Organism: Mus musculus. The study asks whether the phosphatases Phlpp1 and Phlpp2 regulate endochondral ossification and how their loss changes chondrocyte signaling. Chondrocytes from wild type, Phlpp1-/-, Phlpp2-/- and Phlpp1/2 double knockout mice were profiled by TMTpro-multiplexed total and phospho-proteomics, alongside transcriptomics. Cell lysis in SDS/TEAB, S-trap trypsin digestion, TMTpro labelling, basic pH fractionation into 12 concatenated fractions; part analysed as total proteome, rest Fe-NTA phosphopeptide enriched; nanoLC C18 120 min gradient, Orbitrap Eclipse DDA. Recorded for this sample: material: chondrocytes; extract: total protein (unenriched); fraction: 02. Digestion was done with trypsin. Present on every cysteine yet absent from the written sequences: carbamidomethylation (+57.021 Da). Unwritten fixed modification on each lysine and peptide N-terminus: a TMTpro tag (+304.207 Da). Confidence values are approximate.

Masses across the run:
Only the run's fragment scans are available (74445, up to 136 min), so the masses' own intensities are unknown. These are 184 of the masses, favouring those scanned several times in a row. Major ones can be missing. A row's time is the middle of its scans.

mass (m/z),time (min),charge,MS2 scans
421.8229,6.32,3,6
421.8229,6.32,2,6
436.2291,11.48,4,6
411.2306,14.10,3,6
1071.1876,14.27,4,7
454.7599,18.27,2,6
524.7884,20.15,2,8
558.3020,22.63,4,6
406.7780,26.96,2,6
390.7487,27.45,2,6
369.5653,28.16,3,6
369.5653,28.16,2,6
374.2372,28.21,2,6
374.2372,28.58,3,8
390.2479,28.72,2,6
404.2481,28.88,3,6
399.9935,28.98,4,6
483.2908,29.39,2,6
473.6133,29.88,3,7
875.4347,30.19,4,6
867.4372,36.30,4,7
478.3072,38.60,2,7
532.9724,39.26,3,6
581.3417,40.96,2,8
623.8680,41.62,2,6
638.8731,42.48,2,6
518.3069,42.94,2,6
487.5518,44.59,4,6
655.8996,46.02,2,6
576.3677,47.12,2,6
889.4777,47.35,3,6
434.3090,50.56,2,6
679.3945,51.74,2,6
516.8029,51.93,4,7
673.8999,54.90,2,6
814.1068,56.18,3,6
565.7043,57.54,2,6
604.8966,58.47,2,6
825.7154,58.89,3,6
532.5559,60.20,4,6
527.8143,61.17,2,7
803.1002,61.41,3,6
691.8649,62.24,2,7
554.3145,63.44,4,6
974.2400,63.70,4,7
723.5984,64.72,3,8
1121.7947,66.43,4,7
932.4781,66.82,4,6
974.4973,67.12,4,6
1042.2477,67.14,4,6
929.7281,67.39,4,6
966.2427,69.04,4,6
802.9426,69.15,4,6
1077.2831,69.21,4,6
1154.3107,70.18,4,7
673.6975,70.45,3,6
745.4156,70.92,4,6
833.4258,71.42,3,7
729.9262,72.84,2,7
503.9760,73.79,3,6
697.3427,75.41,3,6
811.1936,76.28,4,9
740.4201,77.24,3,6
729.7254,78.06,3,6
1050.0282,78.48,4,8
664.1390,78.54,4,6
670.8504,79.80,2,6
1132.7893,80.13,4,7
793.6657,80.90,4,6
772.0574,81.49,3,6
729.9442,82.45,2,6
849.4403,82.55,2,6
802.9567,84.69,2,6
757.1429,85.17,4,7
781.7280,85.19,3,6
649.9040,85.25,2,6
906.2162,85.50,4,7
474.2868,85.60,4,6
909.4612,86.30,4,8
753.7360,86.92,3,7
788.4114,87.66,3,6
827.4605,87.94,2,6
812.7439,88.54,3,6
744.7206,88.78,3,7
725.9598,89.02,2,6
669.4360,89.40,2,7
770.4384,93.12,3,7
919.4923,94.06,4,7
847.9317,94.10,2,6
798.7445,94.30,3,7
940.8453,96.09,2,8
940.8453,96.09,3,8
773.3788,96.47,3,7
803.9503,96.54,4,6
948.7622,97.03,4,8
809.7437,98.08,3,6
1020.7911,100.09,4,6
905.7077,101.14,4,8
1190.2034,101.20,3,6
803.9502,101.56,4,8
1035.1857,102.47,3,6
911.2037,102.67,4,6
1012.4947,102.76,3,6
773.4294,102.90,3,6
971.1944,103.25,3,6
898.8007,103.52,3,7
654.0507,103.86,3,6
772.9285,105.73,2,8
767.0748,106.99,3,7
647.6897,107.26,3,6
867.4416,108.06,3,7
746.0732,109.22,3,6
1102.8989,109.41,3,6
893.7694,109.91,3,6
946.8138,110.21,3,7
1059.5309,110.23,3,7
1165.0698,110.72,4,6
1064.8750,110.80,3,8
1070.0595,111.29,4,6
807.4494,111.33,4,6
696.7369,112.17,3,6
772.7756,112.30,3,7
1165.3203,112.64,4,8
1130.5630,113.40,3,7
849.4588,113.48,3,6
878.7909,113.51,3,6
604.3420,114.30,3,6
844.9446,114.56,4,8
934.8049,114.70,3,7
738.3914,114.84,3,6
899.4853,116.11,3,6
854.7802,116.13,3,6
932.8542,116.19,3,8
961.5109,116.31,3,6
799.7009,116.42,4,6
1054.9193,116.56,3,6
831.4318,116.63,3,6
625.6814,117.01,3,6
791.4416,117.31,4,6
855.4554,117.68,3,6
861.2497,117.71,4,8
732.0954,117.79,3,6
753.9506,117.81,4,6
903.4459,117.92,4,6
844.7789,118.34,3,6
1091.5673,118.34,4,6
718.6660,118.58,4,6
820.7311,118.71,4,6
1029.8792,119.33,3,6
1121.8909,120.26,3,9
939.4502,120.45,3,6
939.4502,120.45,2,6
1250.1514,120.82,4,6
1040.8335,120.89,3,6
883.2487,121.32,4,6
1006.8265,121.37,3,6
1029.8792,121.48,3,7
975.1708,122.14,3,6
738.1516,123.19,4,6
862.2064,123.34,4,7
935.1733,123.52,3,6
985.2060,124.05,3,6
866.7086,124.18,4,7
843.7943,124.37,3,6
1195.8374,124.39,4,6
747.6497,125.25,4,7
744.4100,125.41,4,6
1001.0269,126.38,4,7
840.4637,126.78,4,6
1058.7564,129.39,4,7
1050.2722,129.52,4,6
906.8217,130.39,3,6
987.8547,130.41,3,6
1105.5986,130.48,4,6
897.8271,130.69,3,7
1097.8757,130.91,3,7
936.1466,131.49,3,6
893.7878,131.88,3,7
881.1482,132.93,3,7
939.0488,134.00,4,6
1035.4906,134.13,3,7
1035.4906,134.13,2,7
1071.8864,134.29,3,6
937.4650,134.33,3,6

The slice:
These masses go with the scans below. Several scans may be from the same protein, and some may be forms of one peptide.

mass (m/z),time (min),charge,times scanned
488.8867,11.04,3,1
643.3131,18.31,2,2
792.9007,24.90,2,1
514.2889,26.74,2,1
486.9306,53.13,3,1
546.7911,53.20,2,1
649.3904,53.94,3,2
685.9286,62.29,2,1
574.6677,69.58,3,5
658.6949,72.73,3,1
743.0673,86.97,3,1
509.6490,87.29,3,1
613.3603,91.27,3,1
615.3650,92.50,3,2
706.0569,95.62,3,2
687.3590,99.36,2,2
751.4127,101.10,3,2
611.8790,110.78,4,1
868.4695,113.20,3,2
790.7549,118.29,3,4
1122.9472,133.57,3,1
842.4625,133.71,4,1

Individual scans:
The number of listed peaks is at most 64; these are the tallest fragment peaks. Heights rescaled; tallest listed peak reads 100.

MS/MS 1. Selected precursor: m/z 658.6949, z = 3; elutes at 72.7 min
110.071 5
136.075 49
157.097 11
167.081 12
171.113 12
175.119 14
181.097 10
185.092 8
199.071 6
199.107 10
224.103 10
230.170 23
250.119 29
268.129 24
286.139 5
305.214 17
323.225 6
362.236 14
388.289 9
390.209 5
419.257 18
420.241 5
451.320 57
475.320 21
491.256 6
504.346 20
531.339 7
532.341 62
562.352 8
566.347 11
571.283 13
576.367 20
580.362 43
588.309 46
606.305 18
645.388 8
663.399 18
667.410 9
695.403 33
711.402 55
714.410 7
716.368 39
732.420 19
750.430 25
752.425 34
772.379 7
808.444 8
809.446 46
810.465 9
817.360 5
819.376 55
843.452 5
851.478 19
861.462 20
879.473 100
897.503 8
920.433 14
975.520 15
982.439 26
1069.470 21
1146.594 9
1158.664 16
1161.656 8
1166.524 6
Fragment ions: 451.320 -> y1 | 580.362 -> y2 | 711.402 -> y3 | 810.465 -> y4 | 897.503 -> y5 | 362.236 -> b1 | 475.320 -> b2 | 576.367 -> b3 | 663.399 -> b4 | 750.430 -> b5 | 879.473 -> b6 | 562.352 -> y2-H2O | 645.388 -> b4-H2O | 732.420 -> b5-H2O | 861.462 -> b6-H2O | 1146.594 -> b9-H2O | 851.478 -> a6 | 268.129 -> PTS-H2O internal | 286.139 -> PTS internal | 305.214 -> intact tag
Likeliest peptide: GLTSSEPTSVMEK
Estimated confidence: confident
Next best: none found

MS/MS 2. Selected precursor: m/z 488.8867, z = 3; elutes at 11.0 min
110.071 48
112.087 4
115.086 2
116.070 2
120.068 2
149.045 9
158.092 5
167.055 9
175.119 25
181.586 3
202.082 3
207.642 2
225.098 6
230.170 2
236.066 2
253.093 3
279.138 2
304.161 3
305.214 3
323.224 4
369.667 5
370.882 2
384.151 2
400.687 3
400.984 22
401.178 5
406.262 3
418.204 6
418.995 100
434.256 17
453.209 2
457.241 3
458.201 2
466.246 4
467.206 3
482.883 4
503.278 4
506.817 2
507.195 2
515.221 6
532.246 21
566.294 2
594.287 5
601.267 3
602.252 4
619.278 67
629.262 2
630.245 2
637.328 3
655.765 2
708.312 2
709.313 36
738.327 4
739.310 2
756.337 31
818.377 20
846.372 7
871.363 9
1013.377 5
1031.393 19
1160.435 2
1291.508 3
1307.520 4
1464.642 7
Fragment ions: 175.119 -> y1 | 304.161 -> y2 | 418.204 -> y3 | 532.246 -> y4 | 619.278 -> y5 | 756.337 -> y6 | 871.363 -> y7 | 1031.393 -> y8 | 434.256 -> b1 | 594.287 -> b2 | 709.313 -> b3 | 846.372 -> b4 | 467.206 -> b5 2+ | 158.092 -> y1-NH3 | 401.178 -> y3-NH3 | 515.221 -> y4-NH3 | 601.267 -> y5-H2O | 602.252 -> y5-NH3 | 738.327 -> y6-H2O | 739.310 -> y6-NH3 | 369.667 -> y6-H2O 2+ | 1013.377 -> y8-H2O | 507.195 -> y8-H2O 2+ | 458.201 -> b5-H2O 2+ | 406.262 -> a1 | 566.294 -> a2 | 818.377 -> a4 | 482.883 -> prec-H2O 3+ | 1464.642 -> prec | 202.082 -> SN internal | 225.098 -> HS internal | 253.093 -> DH internal | 110.071 -> immonium H | 112.087 -> immonium R-NH3 | 305.214 -> intact tag
Likeliest peptide: ECDHSNNER
Estimated confidence: confident
Next best: none found

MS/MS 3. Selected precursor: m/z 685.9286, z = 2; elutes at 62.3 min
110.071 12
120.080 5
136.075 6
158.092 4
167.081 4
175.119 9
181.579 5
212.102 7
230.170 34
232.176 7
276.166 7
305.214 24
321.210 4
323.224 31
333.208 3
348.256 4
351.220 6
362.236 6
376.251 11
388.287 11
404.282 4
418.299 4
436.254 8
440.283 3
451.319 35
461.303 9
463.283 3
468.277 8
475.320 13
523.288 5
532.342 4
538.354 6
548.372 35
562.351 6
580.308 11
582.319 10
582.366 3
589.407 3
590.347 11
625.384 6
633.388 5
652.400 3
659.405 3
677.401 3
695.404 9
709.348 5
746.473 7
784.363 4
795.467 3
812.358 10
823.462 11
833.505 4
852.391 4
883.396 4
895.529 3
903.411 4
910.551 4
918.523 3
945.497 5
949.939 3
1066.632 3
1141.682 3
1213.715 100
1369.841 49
Fragment ions: 451.319 -> y1 | 538.354 -> y2 | 625.384 -> y3 | 910.551 -> y6 | 362.236 -> b1 | 461.303 -> b2 | 562.351 -> b3 | 633.388 -> b4 | 746.473 -> b5 | 833.505 -> b6 | 305.214 -> intact tag
Likeliest peptide: GVTALSSK
Estimated confidence: probable
Next best: none found

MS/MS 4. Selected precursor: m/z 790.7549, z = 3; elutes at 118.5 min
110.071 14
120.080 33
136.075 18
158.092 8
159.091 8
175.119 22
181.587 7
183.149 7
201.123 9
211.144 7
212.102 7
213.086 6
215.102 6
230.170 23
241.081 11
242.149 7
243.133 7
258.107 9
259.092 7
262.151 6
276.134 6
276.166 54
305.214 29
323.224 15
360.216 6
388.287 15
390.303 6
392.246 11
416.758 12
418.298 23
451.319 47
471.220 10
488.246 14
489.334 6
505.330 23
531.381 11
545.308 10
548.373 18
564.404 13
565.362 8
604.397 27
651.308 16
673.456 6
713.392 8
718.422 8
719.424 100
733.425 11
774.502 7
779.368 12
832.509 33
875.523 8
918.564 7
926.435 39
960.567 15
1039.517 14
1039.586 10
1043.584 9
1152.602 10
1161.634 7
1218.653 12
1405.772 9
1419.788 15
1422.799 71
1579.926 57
Fragment ions: 175.119 -> y1 | 276.166 -> y2 | 488.246 -> y4 | 651.308 -> y5 | 779.368 -> y6 | 926.435 -> y7 | 1039.517 -> y8 | 1152.602 -> y9 | 392.246 -> b1 | 505.330 -> b2 | 604.397 -> b3 | 719.424 -> b4 | 832.509 -> b5 | 960.567 -> b6 | 1218.653 -> b8 | 158.092 -> y1-NH3 | 471.220 -> y4-NH3 | 213.086 -> PD internal | 215.102 -> VD internal | 241.081 -> EE-H2O internal | 242.149 -> LQ internal | 243.133 -> EL internal | 258.107 -> QE internal | 259.092 -> EE internal | 276.134 -> FQ internal | 120.080 -> immonium F | 136.075 -> immonium Y | 305.214 -> intact tag
Likeliest peptide: SLVDLQEELLFQYPDTR
Estimated confidence: confident
Next best: none found

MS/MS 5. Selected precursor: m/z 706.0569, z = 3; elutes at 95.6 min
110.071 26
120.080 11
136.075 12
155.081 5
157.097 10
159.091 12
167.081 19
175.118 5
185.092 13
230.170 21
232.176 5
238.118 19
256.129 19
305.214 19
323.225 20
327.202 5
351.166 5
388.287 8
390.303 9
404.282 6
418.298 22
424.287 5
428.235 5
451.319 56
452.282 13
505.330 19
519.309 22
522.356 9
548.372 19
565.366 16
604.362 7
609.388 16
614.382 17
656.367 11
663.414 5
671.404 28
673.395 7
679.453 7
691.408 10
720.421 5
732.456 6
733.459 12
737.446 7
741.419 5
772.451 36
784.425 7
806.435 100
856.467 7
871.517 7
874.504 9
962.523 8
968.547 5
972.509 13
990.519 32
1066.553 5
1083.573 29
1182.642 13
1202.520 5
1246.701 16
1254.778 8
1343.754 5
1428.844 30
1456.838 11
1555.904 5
Fragment ions: 451.319 -> y1 | 614.382 -> y2 | 671.404 -> y3 | 772.451 -> y4 | 871.517 -> y5 | 418.298 -> b1 | 505.330 -> b2 | 691.408 -> b3 | 806.435 -> b4 | 990.519 -> b6 | 673.395 -> b3-H2O | 972.509 -> b6-H2O | 390.303 -> a1 | 663.414 -> a3 | 962.523 -> a6 | 157.097 -> PS-CO internal | 167.081 -> PS-H2O internal | 185.092 -> PS internal | 238.118 -> PSA-H2O internal | 256.129 -> PSA internal | 136.075 -> immonium Y | 159.091 -> immonium W | 305.214 -> intact tag
Likeliest peptide: LSWDPSPSAVTGYK
Estimated confidence: confident
Next best: none found

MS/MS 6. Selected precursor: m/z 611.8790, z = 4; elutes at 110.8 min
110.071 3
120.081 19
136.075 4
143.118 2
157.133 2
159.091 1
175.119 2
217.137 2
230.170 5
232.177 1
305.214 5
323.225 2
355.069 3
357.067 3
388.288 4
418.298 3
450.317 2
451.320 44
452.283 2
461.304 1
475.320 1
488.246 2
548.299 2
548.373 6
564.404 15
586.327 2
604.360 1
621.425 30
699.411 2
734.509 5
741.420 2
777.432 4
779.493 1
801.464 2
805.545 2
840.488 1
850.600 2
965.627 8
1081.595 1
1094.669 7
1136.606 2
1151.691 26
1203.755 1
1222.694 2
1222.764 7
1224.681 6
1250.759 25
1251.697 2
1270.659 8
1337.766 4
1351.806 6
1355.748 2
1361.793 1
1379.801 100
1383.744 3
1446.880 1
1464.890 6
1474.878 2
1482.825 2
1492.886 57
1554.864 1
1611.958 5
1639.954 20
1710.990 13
Fragment ions: 451.320 -> y1 | 564.404 -> y2 | 621.425 -> y3 | 734.509 -> y4 | 805.545 -> y5 | 418.298 -> b1 | 850.600 -> b2 | 965.627 -> b3 | 1094.669 -> b4 | 1151.691 -> b5 | 1250.759 -> b6 | 1379.801 -> b7 | 1492.886 -> b8 | 1639.954 -> b9 | 1710.990 -> b10 | 1361.793 -> b7-H2O | 1474.878 -> b8-H2O | 1222.764 -> a6 | 1351.806 -> a7 | 1464.890 -> a8 | 1611.958 -> a9 | 120.081 -> immonium F | 305.214 -> intact tag
Likeliest peptide: LKDEGVELFAIGIK
Estimated confidence: confident
Next best: none found

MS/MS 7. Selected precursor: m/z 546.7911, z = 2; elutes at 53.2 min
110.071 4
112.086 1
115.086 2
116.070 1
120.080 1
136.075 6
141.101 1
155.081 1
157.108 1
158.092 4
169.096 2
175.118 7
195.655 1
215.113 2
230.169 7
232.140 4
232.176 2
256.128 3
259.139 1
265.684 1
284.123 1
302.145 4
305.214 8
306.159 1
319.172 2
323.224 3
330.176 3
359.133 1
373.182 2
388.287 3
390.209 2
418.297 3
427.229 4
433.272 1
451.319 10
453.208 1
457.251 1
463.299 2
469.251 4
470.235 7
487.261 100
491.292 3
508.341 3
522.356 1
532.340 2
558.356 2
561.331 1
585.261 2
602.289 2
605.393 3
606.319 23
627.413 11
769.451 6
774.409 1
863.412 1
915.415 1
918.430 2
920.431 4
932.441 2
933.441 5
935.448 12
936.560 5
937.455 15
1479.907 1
Fragment ions: 175.118 -> y1 | 232.140 -> y2 | 319.172 -> y3 | 390.209 -> y4 | 487.261 -> y5 | 602.289 -> y6 | 491.292 -> b1 | 606.319 -> b2 | 774.409 -> b4 | 157.108 -> y1-H2O | 158.092 -> y1-NH3 | 215.113 -> y2-NH3 | 302.145 -> y3-NH3 | 373.182 -> y4-NH3 | 469.251 -> y5-H2O | 470.235 -> y5-NH3 | 585.261 -> y6-NH3 | 463.299 -> a1 | 141.101 -> PA-CO internal | 169.096 -> PA internal | 256.128 -> PAS internal | 284.123 -> DPA internal | 112.086 -> immonium R-NH3 | 305.214 -> intact tag
Likeliest peptide: WDPASGR
Estimated confidence: confident
Next best: none found

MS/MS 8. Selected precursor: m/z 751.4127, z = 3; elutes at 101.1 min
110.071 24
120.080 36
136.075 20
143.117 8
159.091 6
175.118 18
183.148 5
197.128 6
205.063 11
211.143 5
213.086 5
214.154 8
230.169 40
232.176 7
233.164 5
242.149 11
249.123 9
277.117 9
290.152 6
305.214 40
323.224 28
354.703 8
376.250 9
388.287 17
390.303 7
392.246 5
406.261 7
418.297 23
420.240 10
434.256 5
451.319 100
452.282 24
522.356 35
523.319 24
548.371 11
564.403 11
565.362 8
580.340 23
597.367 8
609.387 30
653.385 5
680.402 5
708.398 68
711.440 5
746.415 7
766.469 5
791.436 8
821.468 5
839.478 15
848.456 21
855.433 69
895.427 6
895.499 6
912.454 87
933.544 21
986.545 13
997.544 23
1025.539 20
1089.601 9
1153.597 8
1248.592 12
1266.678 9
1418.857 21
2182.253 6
Fragment ions: 451.319 -> y1 | 522.356 -> y2 | 609.387 -> y3 | 839.478 -> y5 | 420.240 -> y5 2+ | 986.545 -> y6 | 452.282 -> b1 | 523.319 -> b2 | 580.340 -> b3 | 708.398 -> b4 | 855.433 -> b5 | 912.454 -> b6 | 1025.539 -> b7 | 1153.597 -> b8 | 1266.678 -> b9 | 821.468 -> y5-H2O | 791.436 -> b5-CH4SO | 848.456 -> b6-CH4SO | 895.427 -> b6-NH3 | 1089.601 -> b8-CH4SO | 680.402 -> a4 | 997.544 -> a7 | 205.063 -> M(+15.99)G internal | 214.154 -> IQ-CO internal | 242.149 -> IQ internal | 249.123 -> FE-CO internal | 277.117 -> FE internal | 120.080 -> immonium F | 305.214 -> intact tag
Likeliest peptide: FAGQM(+15.99)GIQLFETSAK
Estimated confidence: confident
Next best: none found

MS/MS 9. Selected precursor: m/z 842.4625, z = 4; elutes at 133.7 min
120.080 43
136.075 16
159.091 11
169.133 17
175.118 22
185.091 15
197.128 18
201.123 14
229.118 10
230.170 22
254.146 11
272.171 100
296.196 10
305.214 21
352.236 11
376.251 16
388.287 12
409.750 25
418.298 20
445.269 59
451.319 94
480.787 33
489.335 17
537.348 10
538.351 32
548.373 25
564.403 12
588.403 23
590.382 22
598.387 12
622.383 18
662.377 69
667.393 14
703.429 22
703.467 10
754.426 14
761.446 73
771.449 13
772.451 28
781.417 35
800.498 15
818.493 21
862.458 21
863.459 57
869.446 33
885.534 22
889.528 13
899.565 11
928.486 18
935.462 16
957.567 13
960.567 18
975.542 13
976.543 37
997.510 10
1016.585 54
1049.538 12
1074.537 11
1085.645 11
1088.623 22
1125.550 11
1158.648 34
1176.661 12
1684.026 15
Fragment ions: 175.118 -> y1 | 272.171 -> y2 | 781.417 -> y7 | 928.486 -> y8 | 376.251 -> b1 | 662.377 -> b4 | 761.446 -> b5 | 957.567 -> b7 | 296.196 -> VPV internal | 120.080 -> immonium F | 305.214 -> intact tag
Likeliest peptide: AGTQVPVLGPEDDLAGIFLQIFPLSPDPR
Estimated confidence: probable
Next best: none found

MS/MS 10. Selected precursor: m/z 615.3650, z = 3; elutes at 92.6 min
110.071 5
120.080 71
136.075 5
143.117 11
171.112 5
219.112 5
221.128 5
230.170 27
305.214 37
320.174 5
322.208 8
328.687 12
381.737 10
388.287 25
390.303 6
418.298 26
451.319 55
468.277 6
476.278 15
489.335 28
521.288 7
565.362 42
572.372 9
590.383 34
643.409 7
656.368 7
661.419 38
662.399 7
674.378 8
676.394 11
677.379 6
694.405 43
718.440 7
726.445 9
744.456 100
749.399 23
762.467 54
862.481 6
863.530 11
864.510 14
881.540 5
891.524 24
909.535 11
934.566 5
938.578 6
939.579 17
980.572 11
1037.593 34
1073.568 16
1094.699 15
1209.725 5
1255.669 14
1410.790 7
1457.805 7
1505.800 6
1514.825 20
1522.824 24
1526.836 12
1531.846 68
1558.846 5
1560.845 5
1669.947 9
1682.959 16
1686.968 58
Fragment ions: 451.319 -> y1 | 565.362 -> y2 | 694.405 -> y3 | 864.510 -> y5 | 468.277 -> y6 2+ | 418.298 -> b1 | 489.335 -> b2 | 590.383 -> b3 | 661.419 -> b4 | 762.467 -> b5 | 909.535 -> b6 | 980.572 -> b7 | 1037.593 -> b8 | 676.394 -> y3-H2O | 677.379 -> y3-NH3 | 572.372 -> b3-H2O | 643.409 -> b4-H2O | 744.456 -> b5-H2O | 891.524 -> b6-H2O | 390.303 -> a1 | 881.540 -> a6 | 143.117 -> GI-CO internal | 171.112 -> GI internal | 219.112 -> FA internal | 120.080 -> immonium F | 305.214 -> intact tag
Likeliest peptide: LATATFAGIENK
Estimated confidence: confident
Next best: none found

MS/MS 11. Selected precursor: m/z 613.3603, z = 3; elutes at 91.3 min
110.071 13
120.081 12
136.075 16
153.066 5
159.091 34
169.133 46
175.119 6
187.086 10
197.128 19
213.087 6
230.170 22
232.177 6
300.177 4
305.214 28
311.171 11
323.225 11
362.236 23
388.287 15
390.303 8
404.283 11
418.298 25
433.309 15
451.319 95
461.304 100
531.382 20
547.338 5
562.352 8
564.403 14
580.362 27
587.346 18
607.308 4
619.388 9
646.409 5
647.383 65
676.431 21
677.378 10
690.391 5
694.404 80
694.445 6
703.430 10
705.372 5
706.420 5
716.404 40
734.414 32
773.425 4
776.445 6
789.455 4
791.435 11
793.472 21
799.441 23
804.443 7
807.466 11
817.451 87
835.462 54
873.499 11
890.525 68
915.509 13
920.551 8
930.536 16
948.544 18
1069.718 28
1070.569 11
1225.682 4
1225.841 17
Fragment ions: 451.319 -> y1 | 580.362 -> y2 | 694.404 -> y3 | 793.472 -> y4 | 890.525 -> y5 | 362.236 -> b1 | 461.304 -> b2 | 647.383 -> b3 | 734.414 -> b4 | 835.462 -> b5 | 948.544 -> b6 | 562.352 -> y2-H2O | 677.378 -> y3-NH3 | 776.445 -> y4-NH3 | 873.499 -> y5-NH3 | 587.346 -> y8-H2O 2+ | 716.404 -> b4-H2O | 817.451 -> b5-H2O | 930.536 -> b6-H2O | 433.309 -> a2 | 619.388 -> a3 | 706.420 -> a4 | 807.466 -> a5 | 920.551 -> a6 | 169.133 -> PV-CO internal | 197.128 -> PV internal | 311.171 -> PVN internal | 159.091 -> immonium W | 305.214 -> intact tag
Likeliest peptide: GVWSTLPVNEK
Estimated confidence: confident
Next best: none found

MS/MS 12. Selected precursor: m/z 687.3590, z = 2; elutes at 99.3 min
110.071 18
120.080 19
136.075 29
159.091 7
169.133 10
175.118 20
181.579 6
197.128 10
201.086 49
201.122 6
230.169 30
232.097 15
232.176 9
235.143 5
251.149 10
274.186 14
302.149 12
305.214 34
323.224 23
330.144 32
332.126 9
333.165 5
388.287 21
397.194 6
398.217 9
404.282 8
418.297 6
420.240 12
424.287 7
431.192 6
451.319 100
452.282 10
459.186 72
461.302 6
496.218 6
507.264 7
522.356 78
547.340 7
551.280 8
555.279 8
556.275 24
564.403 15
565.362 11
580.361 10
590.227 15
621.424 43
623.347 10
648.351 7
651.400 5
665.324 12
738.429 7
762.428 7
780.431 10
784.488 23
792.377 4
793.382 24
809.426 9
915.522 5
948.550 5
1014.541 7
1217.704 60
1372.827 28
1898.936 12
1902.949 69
Fragment ions: no assignments
Likeliest peptide: no reliable match

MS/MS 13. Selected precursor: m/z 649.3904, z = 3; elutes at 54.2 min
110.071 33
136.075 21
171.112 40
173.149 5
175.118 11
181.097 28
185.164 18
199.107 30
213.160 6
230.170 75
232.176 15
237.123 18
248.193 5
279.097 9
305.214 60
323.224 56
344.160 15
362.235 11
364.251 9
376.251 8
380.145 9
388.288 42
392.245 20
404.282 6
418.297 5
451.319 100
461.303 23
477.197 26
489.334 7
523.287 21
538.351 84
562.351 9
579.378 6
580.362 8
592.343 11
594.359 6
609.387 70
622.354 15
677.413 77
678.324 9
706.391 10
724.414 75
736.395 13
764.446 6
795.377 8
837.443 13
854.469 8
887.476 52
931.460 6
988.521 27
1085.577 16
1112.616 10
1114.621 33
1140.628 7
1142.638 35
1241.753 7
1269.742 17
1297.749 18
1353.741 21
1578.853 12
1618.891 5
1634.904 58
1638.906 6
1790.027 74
Fragment ions: 451.319 -> y1 | 580.362 -> y2 | 677.413 -> y3 | 392.245 -> b1 | 523.287 -> b2 | 622.354 -> b3 | 736.395 -> b4 | 837.443 -> b5 | 1269.742 -> b6 | 562.351 -> y2-H2O | 364.251 -> a1 | 594.359 -> a3 | 1241.753 -> a6 | 305.214 -> intact tag
Likeliest peptide: SMVNTKPEK
Estimated confidence: confident
Next best: none found

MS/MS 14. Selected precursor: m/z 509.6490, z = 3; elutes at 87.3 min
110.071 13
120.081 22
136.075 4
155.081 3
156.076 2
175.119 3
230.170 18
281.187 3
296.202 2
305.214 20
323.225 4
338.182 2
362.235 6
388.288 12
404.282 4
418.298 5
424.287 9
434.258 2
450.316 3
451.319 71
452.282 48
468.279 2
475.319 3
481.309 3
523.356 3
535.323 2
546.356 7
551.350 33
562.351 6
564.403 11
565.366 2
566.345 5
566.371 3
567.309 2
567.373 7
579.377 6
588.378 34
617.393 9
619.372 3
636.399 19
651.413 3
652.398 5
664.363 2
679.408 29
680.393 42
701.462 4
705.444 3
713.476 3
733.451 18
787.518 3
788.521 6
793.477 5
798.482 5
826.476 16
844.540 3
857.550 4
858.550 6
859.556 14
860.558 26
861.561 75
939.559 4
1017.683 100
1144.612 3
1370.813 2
Fragment ions: 451.319 -> y1 | 588.378 -> y2 | 701.462 -> y3 | 452.282 -> b1 | 551.350 -> b2 | 679.408 -> b3 | 826.476 -> b4 | 939.559 -> b5 | 424.287 -> a1 | 523.356 -> a2 | 651.413 -> a3 | 798.482 -> a4 | 110.071 -> immonium H | 120.081 -> immonium F | 305.214 -> intact tag
Likeliest peptide: FVQFIHK
Estimated confidence: probable
Next best: none found
Probably mixed in: FVEIPGQK, charge 3, m/z 509.31; its peaks: 579.377 -> y2 | 636.399 -> y3 | 680.393 -> b3 | 733.451 -> y4 | 793.477 -> b4

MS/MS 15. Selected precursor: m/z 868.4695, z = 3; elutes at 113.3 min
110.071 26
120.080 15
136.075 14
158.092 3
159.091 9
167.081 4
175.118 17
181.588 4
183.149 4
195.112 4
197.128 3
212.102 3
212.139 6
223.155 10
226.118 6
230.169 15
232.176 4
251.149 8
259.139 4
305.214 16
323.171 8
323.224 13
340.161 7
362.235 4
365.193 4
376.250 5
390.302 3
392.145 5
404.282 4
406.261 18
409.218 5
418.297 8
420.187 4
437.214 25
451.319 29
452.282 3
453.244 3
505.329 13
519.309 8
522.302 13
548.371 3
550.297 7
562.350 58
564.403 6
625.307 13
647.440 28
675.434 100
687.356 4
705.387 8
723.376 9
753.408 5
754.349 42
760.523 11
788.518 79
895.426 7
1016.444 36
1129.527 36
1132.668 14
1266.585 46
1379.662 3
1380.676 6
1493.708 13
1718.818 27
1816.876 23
Fragment ions: 175.118 -> y1 | 625.307 -> y4 | 754.349 -> y5 | 1016.444 -> y7 | 1129.527 -> y8 | 1266.585 -> y9 | 1379.662 -> y10 | 1493.708 -> y11 | 1718.818 -> y13 | 406.261 -> b1 | 505.329 -> b2 | 562.350 -> b3 | 675.434 -> b4 | 788.518 -> b5 | 158.092 -> y1-NH3 | 259.139 -> y2-NH3 | 647.440 -> a4 | 760.523 -> a5 | 195.112 -> PP internal | 223.155 -> IH-CO internal | 226.118 -> PQ internal | 251.149 -> IH internal | 323.171 -> PPQ internal | 340.161 -> PQN internal | 365.193 -> NIH internal | 392.145 -> FDE internal | 437.214 -> PPQN internal | 453.244 -> PQNI internal | 550.297 -> PPQNI internal | 687.356 -> PPQNIH internal | 110.071 -> immonium H | 120.080 -> immonium F | 136.075 -> immonium Y | 159.091 -> immonium W | 305.214 -> intact tag
Likeliest peptide: TVGLLPPQNIHIFDEWYTR
Estimated confidence: confident
Next best: none found

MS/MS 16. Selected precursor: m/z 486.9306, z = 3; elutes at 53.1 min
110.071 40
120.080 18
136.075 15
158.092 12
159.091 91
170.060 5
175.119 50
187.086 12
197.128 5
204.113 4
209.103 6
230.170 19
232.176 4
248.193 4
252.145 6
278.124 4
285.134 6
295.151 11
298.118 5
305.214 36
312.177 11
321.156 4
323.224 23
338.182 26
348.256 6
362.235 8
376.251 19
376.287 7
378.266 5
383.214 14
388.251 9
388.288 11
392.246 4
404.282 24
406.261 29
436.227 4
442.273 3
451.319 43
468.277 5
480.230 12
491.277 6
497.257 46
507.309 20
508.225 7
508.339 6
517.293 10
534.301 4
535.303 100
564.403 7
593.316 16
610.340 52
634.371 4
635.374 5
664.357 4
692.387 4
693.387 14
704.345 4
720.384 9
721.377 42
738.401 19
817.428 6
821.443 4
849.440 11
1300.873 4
Fragment ions: 175.119 -> y1 | 312.177 -> y2 | 383.214 -> y3 | 497.257 -> y4 | 610.340 -> y5 | 738.401 -> y6 | 406.261 -> b1 | 535.303 -> b2 | 721.377 -> b3 | 849.440 -> b4 | 158.092 -> y1-NH3 | 295.151 -> y2-NH3 | 480.230 -> y4-NH3 | 593.316 -> y5-NH3 | 517.293 -> b2-H2O | 378.266 -> a1 | 507.309 -> a2 | 693.387 -> a3 | 821.443 -> a4 | 209.103 -> AH internal | 436.227 -> LNAH internal | 110.071 -> immonium H | 159.091 -> immonium W | 305.214 -> intact tag
Likeliest peptide: TEWQLNAHR
Estimated confidence: confident
Next best: none found

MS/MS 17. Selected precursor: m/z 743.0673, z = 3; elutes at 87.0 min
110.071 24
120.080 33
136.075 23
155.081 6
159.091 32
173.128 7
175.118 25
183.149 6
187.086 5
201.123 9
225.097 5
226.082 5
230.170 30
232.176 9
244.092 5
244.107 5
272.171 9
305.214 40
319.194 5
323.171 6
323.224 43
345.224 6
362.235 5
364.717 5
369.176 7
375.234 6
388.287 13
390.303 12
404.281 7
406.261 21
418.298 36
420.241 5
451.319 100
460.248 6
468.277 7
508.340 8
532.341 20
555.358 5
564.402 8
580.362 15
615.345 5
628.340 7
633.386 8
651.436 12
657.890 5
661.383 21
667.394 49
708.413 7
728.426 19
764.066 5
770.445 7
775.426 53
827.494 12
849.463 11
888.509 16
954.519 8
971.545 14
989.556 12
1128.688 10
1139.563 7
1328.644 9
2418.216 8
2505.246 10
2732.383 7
Fragment ions: 451.319 -> y1 | 580.362 -> y2 | 667.394 -> y3 | 1139.563 -> y8 | 418.298 -> b1 | 532.341 -> b2 | 661.383 -> b3 | 775.426 -> b4 | 888.509 -> b5 | 989.556 -> b6 | 971.545 -> b6-H2O | 390.303 -> a1 | 633.386 -> a3 | 173.128 -> TV-CO internal | 201.123 -> TV internal | 226.082 -> NE-H2O internal | 244.092 -> NE internal | 244.107 -> GW internal | 159.091 -> immonium W | 305.214 -> intact tag
Likeliest peptide: LNENLTVN(+0.98)GGGWSEK
Estimated confidence: probable
Next best: none found

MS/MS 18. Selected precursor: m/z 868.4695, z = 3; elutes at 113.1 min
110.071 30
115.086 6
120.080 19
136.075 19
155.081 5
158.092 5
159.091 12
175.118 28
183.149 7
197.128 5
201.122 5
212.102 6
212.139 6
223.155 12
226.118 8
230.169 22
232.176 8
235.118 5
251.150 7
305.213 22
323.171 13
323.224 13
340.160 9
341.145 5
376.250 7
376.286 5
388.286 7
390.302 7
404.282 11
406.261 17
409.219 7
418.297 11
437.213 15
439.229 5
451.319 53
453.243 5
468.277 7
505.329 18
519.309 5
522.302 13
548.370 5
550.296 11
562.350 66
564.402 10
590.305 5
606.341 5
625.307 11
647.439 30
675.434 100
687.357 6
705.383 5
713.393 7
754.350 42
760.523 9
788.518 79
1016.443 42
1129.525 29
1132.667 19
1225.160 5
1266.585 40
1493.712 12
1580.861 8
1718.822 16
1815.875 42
The same precursor as scan 15 and at about the same time. The peaks in common include that scan's y1, y4, y5, y7, y8, y9, y11 and y13.
Fragment ions: 175.118 -> y1 | 439.229 -> y3 | 625.307 -> y4 | 754.350 -> y5 | 1016.443 -> y7 | 1129.525 -> y8 | 1266.585 -> y9 | 1493.712 -> y11 | 1718.822 -> y13 | 1815.875 -> y14 | 406.261 -> b1 | 505.329 -> b2 | 562.350 -> b3 | 675.434 -> b4 | 788.518 -> b5 | 158.092 -> y1-NH3 | 647.439 -> a4 | 760.523 -> a5 | 223.155 -> IH-CO internal | 226.118 -> PQ internal | 251.150 -> IH internal | 323.171 -> PPQ internal | 340.160 -> PQN internal | 437.213 -> PPQN internal | 453.243 -> PQNI internal | 550.296 -> PPQNI internal | 590.305 -> PQNIH internal | 687.357 -> PPQNIH internal | 110.071 -> immonium H | 120.080 -> immonium F | 136.075 -> immonium Y | 159.091 -> immonium W | 305.213 -> intact tag
Likeliest peptide: TVGLLPPQNIHIFDEWYTR
Estimated confidence: confident
Next best: none found

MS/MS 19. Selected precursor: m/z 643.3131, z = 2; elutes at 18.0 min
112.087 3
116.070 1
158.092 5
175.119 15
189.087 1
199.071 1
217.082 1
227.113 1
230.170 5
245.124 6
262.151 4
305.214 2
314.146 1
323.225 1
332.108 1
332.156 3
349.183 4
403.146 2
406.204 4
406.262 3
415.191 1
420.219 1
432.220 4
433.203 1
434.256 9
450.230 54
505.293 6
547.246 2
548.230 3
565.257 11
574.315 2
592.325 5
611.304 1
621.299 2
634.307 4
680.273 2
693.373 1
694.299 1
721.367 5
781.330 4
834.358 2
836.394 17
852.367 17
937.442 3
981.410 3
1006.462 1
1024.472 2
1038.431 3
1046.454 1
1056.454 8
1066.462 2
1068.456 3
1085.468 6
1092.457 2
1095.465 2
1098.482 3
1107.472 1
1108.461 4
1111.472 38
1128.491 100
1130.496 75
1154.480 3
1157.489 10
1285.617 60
Fragment ions: 175.119 -> y1 | 262.151 -> y2 | 349.183 -> y3 | 450.230 -> y4 | 565.257 -> y5 | 694.299 -> y6 | 781.330 -> y7 | 852.367 -> y8 | 434.256 -> b1 | 505.293 -> b2 | 592.325 -> b3 | 721.367 -> b4 | 836.394 -> b5 | 937.442 -> b6 | 1024.472 -> b7 | 158.092 -> y1-NH3 | 245.124 -> y2-NH3 | 332.156 -> y3-NH3 | 432.220 -> y4-H2O | 433.203 -> y4-NH3 | 547.246 -> y5-H2O | 548.230 -> y5-NH3 | 834.358 -> y8-H2O | 574.315 -> b3-H2O | 1006.462 -> b7-H2O | 406.262 -> a1 | 693.373 -> a4 | 634.307 -> prec-H2O 2+ | 1285.617 -> prec | 332.108 -> SED internal | 403.146 -> ASED internal | 112.087 -> immonium R-NH3 | 305.214 -> intact tag
Likeliest peptide: EASEDTSSR
Estimated confidence: confident
Next best: none found

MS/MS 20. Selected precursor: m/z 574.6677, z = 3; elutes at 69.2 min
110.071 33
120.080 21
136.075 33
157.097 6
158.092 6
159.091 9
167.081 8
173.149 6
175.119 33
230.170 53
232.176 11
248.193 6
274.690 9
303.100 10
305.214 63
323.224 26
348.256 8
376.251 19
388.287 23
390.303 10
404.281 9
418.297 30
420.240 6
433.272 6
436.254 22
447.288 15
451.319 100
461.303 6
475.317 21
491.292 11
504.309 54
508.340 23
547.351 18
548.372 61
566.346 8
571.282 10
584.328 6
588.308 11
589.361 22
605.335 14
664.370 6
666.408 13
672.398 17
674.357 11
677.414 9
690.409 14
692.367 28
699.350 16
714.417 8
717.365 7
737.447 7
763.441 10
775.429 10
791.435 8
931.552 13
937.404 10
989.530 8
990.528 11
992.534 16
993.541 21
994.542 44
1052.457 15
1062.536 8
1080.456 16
Fragment ions: 451.319 -> y1 | 508.340 -> y2 | 666.408 -> y4 | 737.447 -> y5 | 931.552 -> y7 | 491.292 -> b1 | 605.335 -> b2 | 692.367 -> b3 | 791.435 -> b4 | 588.308 -> b2-NH3 | 674.357 -> b3-H2O | 664.370 -> a3 | 763.441 -> a4 | 159.091 -> immonium W | 305.214 -> intact tag
Likeliest peptide: WNSVPPASAGK
Estimated confidence: confident
Next best: none found

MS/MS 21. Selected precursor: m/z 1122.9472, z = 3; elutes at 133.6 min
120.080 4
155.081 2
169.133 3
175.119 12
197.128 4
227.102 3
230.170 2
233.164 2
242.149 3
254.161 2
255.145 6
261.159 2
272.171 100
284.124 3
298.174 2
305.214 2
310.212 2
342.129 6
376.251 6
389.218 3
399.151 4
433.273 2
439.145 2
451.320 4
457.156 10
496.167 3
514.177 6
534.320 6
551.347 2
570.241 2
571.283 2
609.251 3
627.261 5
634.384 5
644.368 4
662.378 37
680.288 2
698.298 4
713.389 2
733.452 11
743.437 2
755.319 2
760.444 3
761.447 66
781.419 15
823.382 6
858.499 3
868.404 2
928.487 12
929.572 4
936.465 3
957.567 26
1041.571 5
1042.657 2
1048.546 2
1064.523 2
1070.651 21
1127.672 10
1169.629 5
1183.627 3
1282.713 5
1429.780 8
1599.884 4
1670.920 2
Same neutral mass as scan 9, at another charge and at about the same time. The peaks in common include scan 9's b1, b4, b5, b7, y1, y2, y7 and y8.
Fragment ions: 175.119 -> y1 | 272.171 -> y2 | 571.283 -> y5 | 781.419 -> y7 | 928.487 -> y8 | 1041.571 -> y9 | 1169.629 -> y10 | 1282.713 -> y11 | 1429.780 -> y12 | 1599.884 -> y14 | 1670.920 -> y15 | 376.251 -> b1 | 433.273 -> b2 | 534.320 -> b3 | 662.378 -> b4 | 761.447 -> b5 | 858.499 -> b6 | 957.567 -> b7 | 1070.651 -> b8 | 1127.672 -> b9 | 254.161 -> y2-H2O | 255.145 -> y2-NH3 | 644.368 -> b4-H2O | 743.437 -> b5-H2O | 634.384 -> a4 | 733.452 -> a5 | 929.572 -> a7 | 1042.657 -> a8 | 155.081 -> GP internal | 169.133 -> VP-CO internal | 197.128 -> VP internal | 227.102 -> PE internal | 233.164 -> IF-CO internal | 242.149 -> LQ internal | 261.159 -> IF internal | 284.124 -> GPE internal | 298.174 -> PLS internal | 310.212 -> PVL internal | 342.129 -> PED internal | 389.218 -> FLQ internal | 399.151 -> GPED internal | 457.156 -> PEDD internal | 570.241 -> PEDDL internal | 120.080 -> immonium F | 305.214 -> intact tag
Likeliest peptide: AGTQVPVLGPEDDLAGIFLQIFPLSPDPR
Estimated confidence: confident
Next best: none found

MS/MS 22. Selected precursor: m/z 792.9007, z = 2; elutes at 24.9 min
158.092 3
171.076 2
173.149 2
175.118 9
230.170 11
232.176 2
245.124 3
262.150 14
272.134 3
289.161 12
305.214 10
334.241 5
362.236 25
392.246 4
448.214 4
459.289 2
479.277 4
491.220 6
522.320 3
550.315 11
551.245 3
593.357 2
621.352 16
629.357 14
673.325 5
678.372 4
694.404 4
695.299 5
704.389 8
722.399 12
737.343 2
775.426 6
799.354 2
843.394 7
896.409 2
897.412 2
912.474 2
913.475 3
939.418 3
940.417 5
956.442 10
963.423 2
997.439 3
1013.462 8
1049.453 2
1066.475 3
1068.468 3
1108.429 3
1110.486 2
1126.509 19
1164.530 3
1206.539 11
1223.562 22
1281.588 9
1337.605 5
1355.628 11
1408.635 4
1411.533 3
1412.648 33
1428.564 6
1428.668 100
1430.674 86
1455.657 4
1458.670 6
Fragment ions: 175.118 -> y1 | 262.150 -> y2 | 448.214 -> y4 | 673.325 -> y6 | 843.394 -> y8 | 956.442 -> y9 | 1013.462 -> y10 | 1126.509 -> y11 | 1223.562 -> y12 | 362.236 -> b1 | 459.289 -> b2 | 629.357 -> b4 | 912.474 -> b7 | 158.092 -> y1-NH3 | 245.124 -> y2-NH3 | 939.418 -> y9-NH3 | 1206.539 -> y12-NH3 | 334.241 -> a1 | 551.245 -> PP(+15.99)GP(+15.99)P(+15.99)G internal | 305.214 -> intact tag
Likeliest peptide: GPP(+15.99)GP(+15.99)P(+15.99)GPQGESR
Estimated confidence: likely
Next best: none found

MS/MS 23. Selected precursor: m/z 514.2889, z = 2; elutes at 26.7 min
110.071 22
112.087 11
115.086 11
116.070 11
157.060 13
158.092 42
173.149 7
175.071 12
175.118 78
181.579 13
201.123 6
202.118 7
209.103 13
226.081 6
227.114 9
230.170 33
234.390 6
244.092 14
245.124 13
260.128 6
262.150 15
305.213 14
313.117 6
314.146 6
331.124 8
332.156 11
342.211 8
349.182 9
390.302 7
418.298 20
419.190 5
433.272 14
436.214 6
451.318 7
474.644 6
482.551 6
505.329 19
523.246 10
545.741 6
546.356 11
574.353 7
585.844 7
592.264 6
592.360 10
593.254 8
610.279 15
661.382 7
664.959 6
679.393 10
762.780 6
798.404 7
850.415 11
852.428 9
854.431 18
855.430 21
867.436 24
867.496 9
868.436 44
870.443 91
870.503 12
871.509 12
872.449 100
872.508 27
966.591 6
Fragment ions: 175.118 -> y1 | 262.150 -> y2 | 349.182 -> y3 | 436.214 -> y4 | 523.246 -> y5 | 610.279 -> y6 | 418.298 -> b1 | 505.329 -> b2 | 592.360 -> b3 | 679.393 -> b4 | 158.092 -> y1-NH3 | 245.124 -> y2-NH3 | 332.156 -> y3-NH3 | 419.190 -> y4-NH3 | 592.264 -> y6-H2O | 593.254 -> y6-NH3 | 574.353 -> b3-H2O | 661.382 -> b4-H2O | 390.302 -> a1 | 112.087 -> immonium R-NH3 | 305.213 -> intact tag
Likeliest peptide: LSSSSSR
Estimated confidence: confident
Next best: none found

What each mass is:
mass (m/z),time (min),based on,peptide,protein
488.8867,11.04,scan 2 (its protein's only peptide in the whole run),ECDHSNNER,Plcd3 (rests on one peptide)
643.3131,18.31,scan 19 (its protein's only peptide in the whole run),EASEDTSSR,Eif2d (rests on one peptide)
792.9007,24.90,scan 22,GPP(+15.99)GP(+15.99)P(+15.99)GPQGESR (uncertain),"Col12a1, if the peptide is right"
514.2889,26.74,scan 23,LSSSSSR,Ythdc1 (or a close relative)
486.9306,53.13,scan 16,TEWQLNAHR,Col12a1
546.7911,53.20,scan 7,WDPASGR,Col12a1
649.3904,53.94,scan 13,SMVNTKPEK,Cdc37
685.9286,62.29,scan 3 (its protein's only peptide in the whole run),GVTALSSK,Ap4e1 (rests on one peptide)
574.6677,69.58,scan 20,WNSVPPASAGK,Mtdh
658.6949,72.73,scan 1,GLTSSEPTSVMEK,Col12a1
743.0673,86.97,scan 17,LNENLTVN(+0.98)GGGWSEK,Mtdh
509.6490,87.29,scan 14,FVQFIHK,Ints1
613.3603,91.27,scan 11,GVWSTLPVNEK,Ythdc1
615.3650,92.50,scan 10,LATATFAGIENK,Slc25a12
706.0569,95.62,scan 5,LSWDPSPSAVTGYK,Col12a1
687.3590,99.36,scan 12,not assigned,-
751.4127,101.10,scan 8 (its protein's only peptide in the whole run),FAGQM(+15.99)GIQLFETSAK,Rab35 (rests on one peptide)
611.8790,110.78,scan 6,LKDEGVELFAIGIK,Col12a1
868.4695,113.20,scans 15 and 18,TVGLLPPQNIHIFDEWYTR,Col12a1
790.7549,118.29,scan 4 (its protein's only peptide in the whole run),SLVDLQEELLFQYPDTR,Aatf (rests on one peptide)
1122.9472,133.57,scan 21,AGTQVPVLGPEDDLAGIFLQIFPLSPDPR,Ints1
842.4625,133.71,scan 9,AGTQVPVLGPEDDLAGIFLQIFPLSPDPR,Ints1

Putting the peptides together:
- Scans 1, 5, 6, 7, 15, 16 and 18: 6 peptides of Collagen alpha-1(XII) chain (Col12a1, Q60847). These scans cover residues 352-365, 409-421, 1249-1257, 1323-1336, 1775-1781 and 2115-2133 of its 3120 residues. Scan 22 may belong here too.
- Scans 9, 14 and 21: 2 peptides of Integrator complex subunit 1 (Ints1, Q6P4S8). These scans cover residues 1341-1369 and 1964-1970 of its 2195 residues.
- Scans 11 and 23: 2 peptides of YTH domain-containing protein 1 (Ythdc1, E9Q5K9). These scans cover residues 117-123 and 376-386 of its 736 residues. 1 of the peptides could also come from a close relative.
- Scans 17 and 20: 2 peptides of Protein LYRIC (Mtdh, Q80WJ7). These scans cover residues 274-288 and 301-311 of its 579 residues.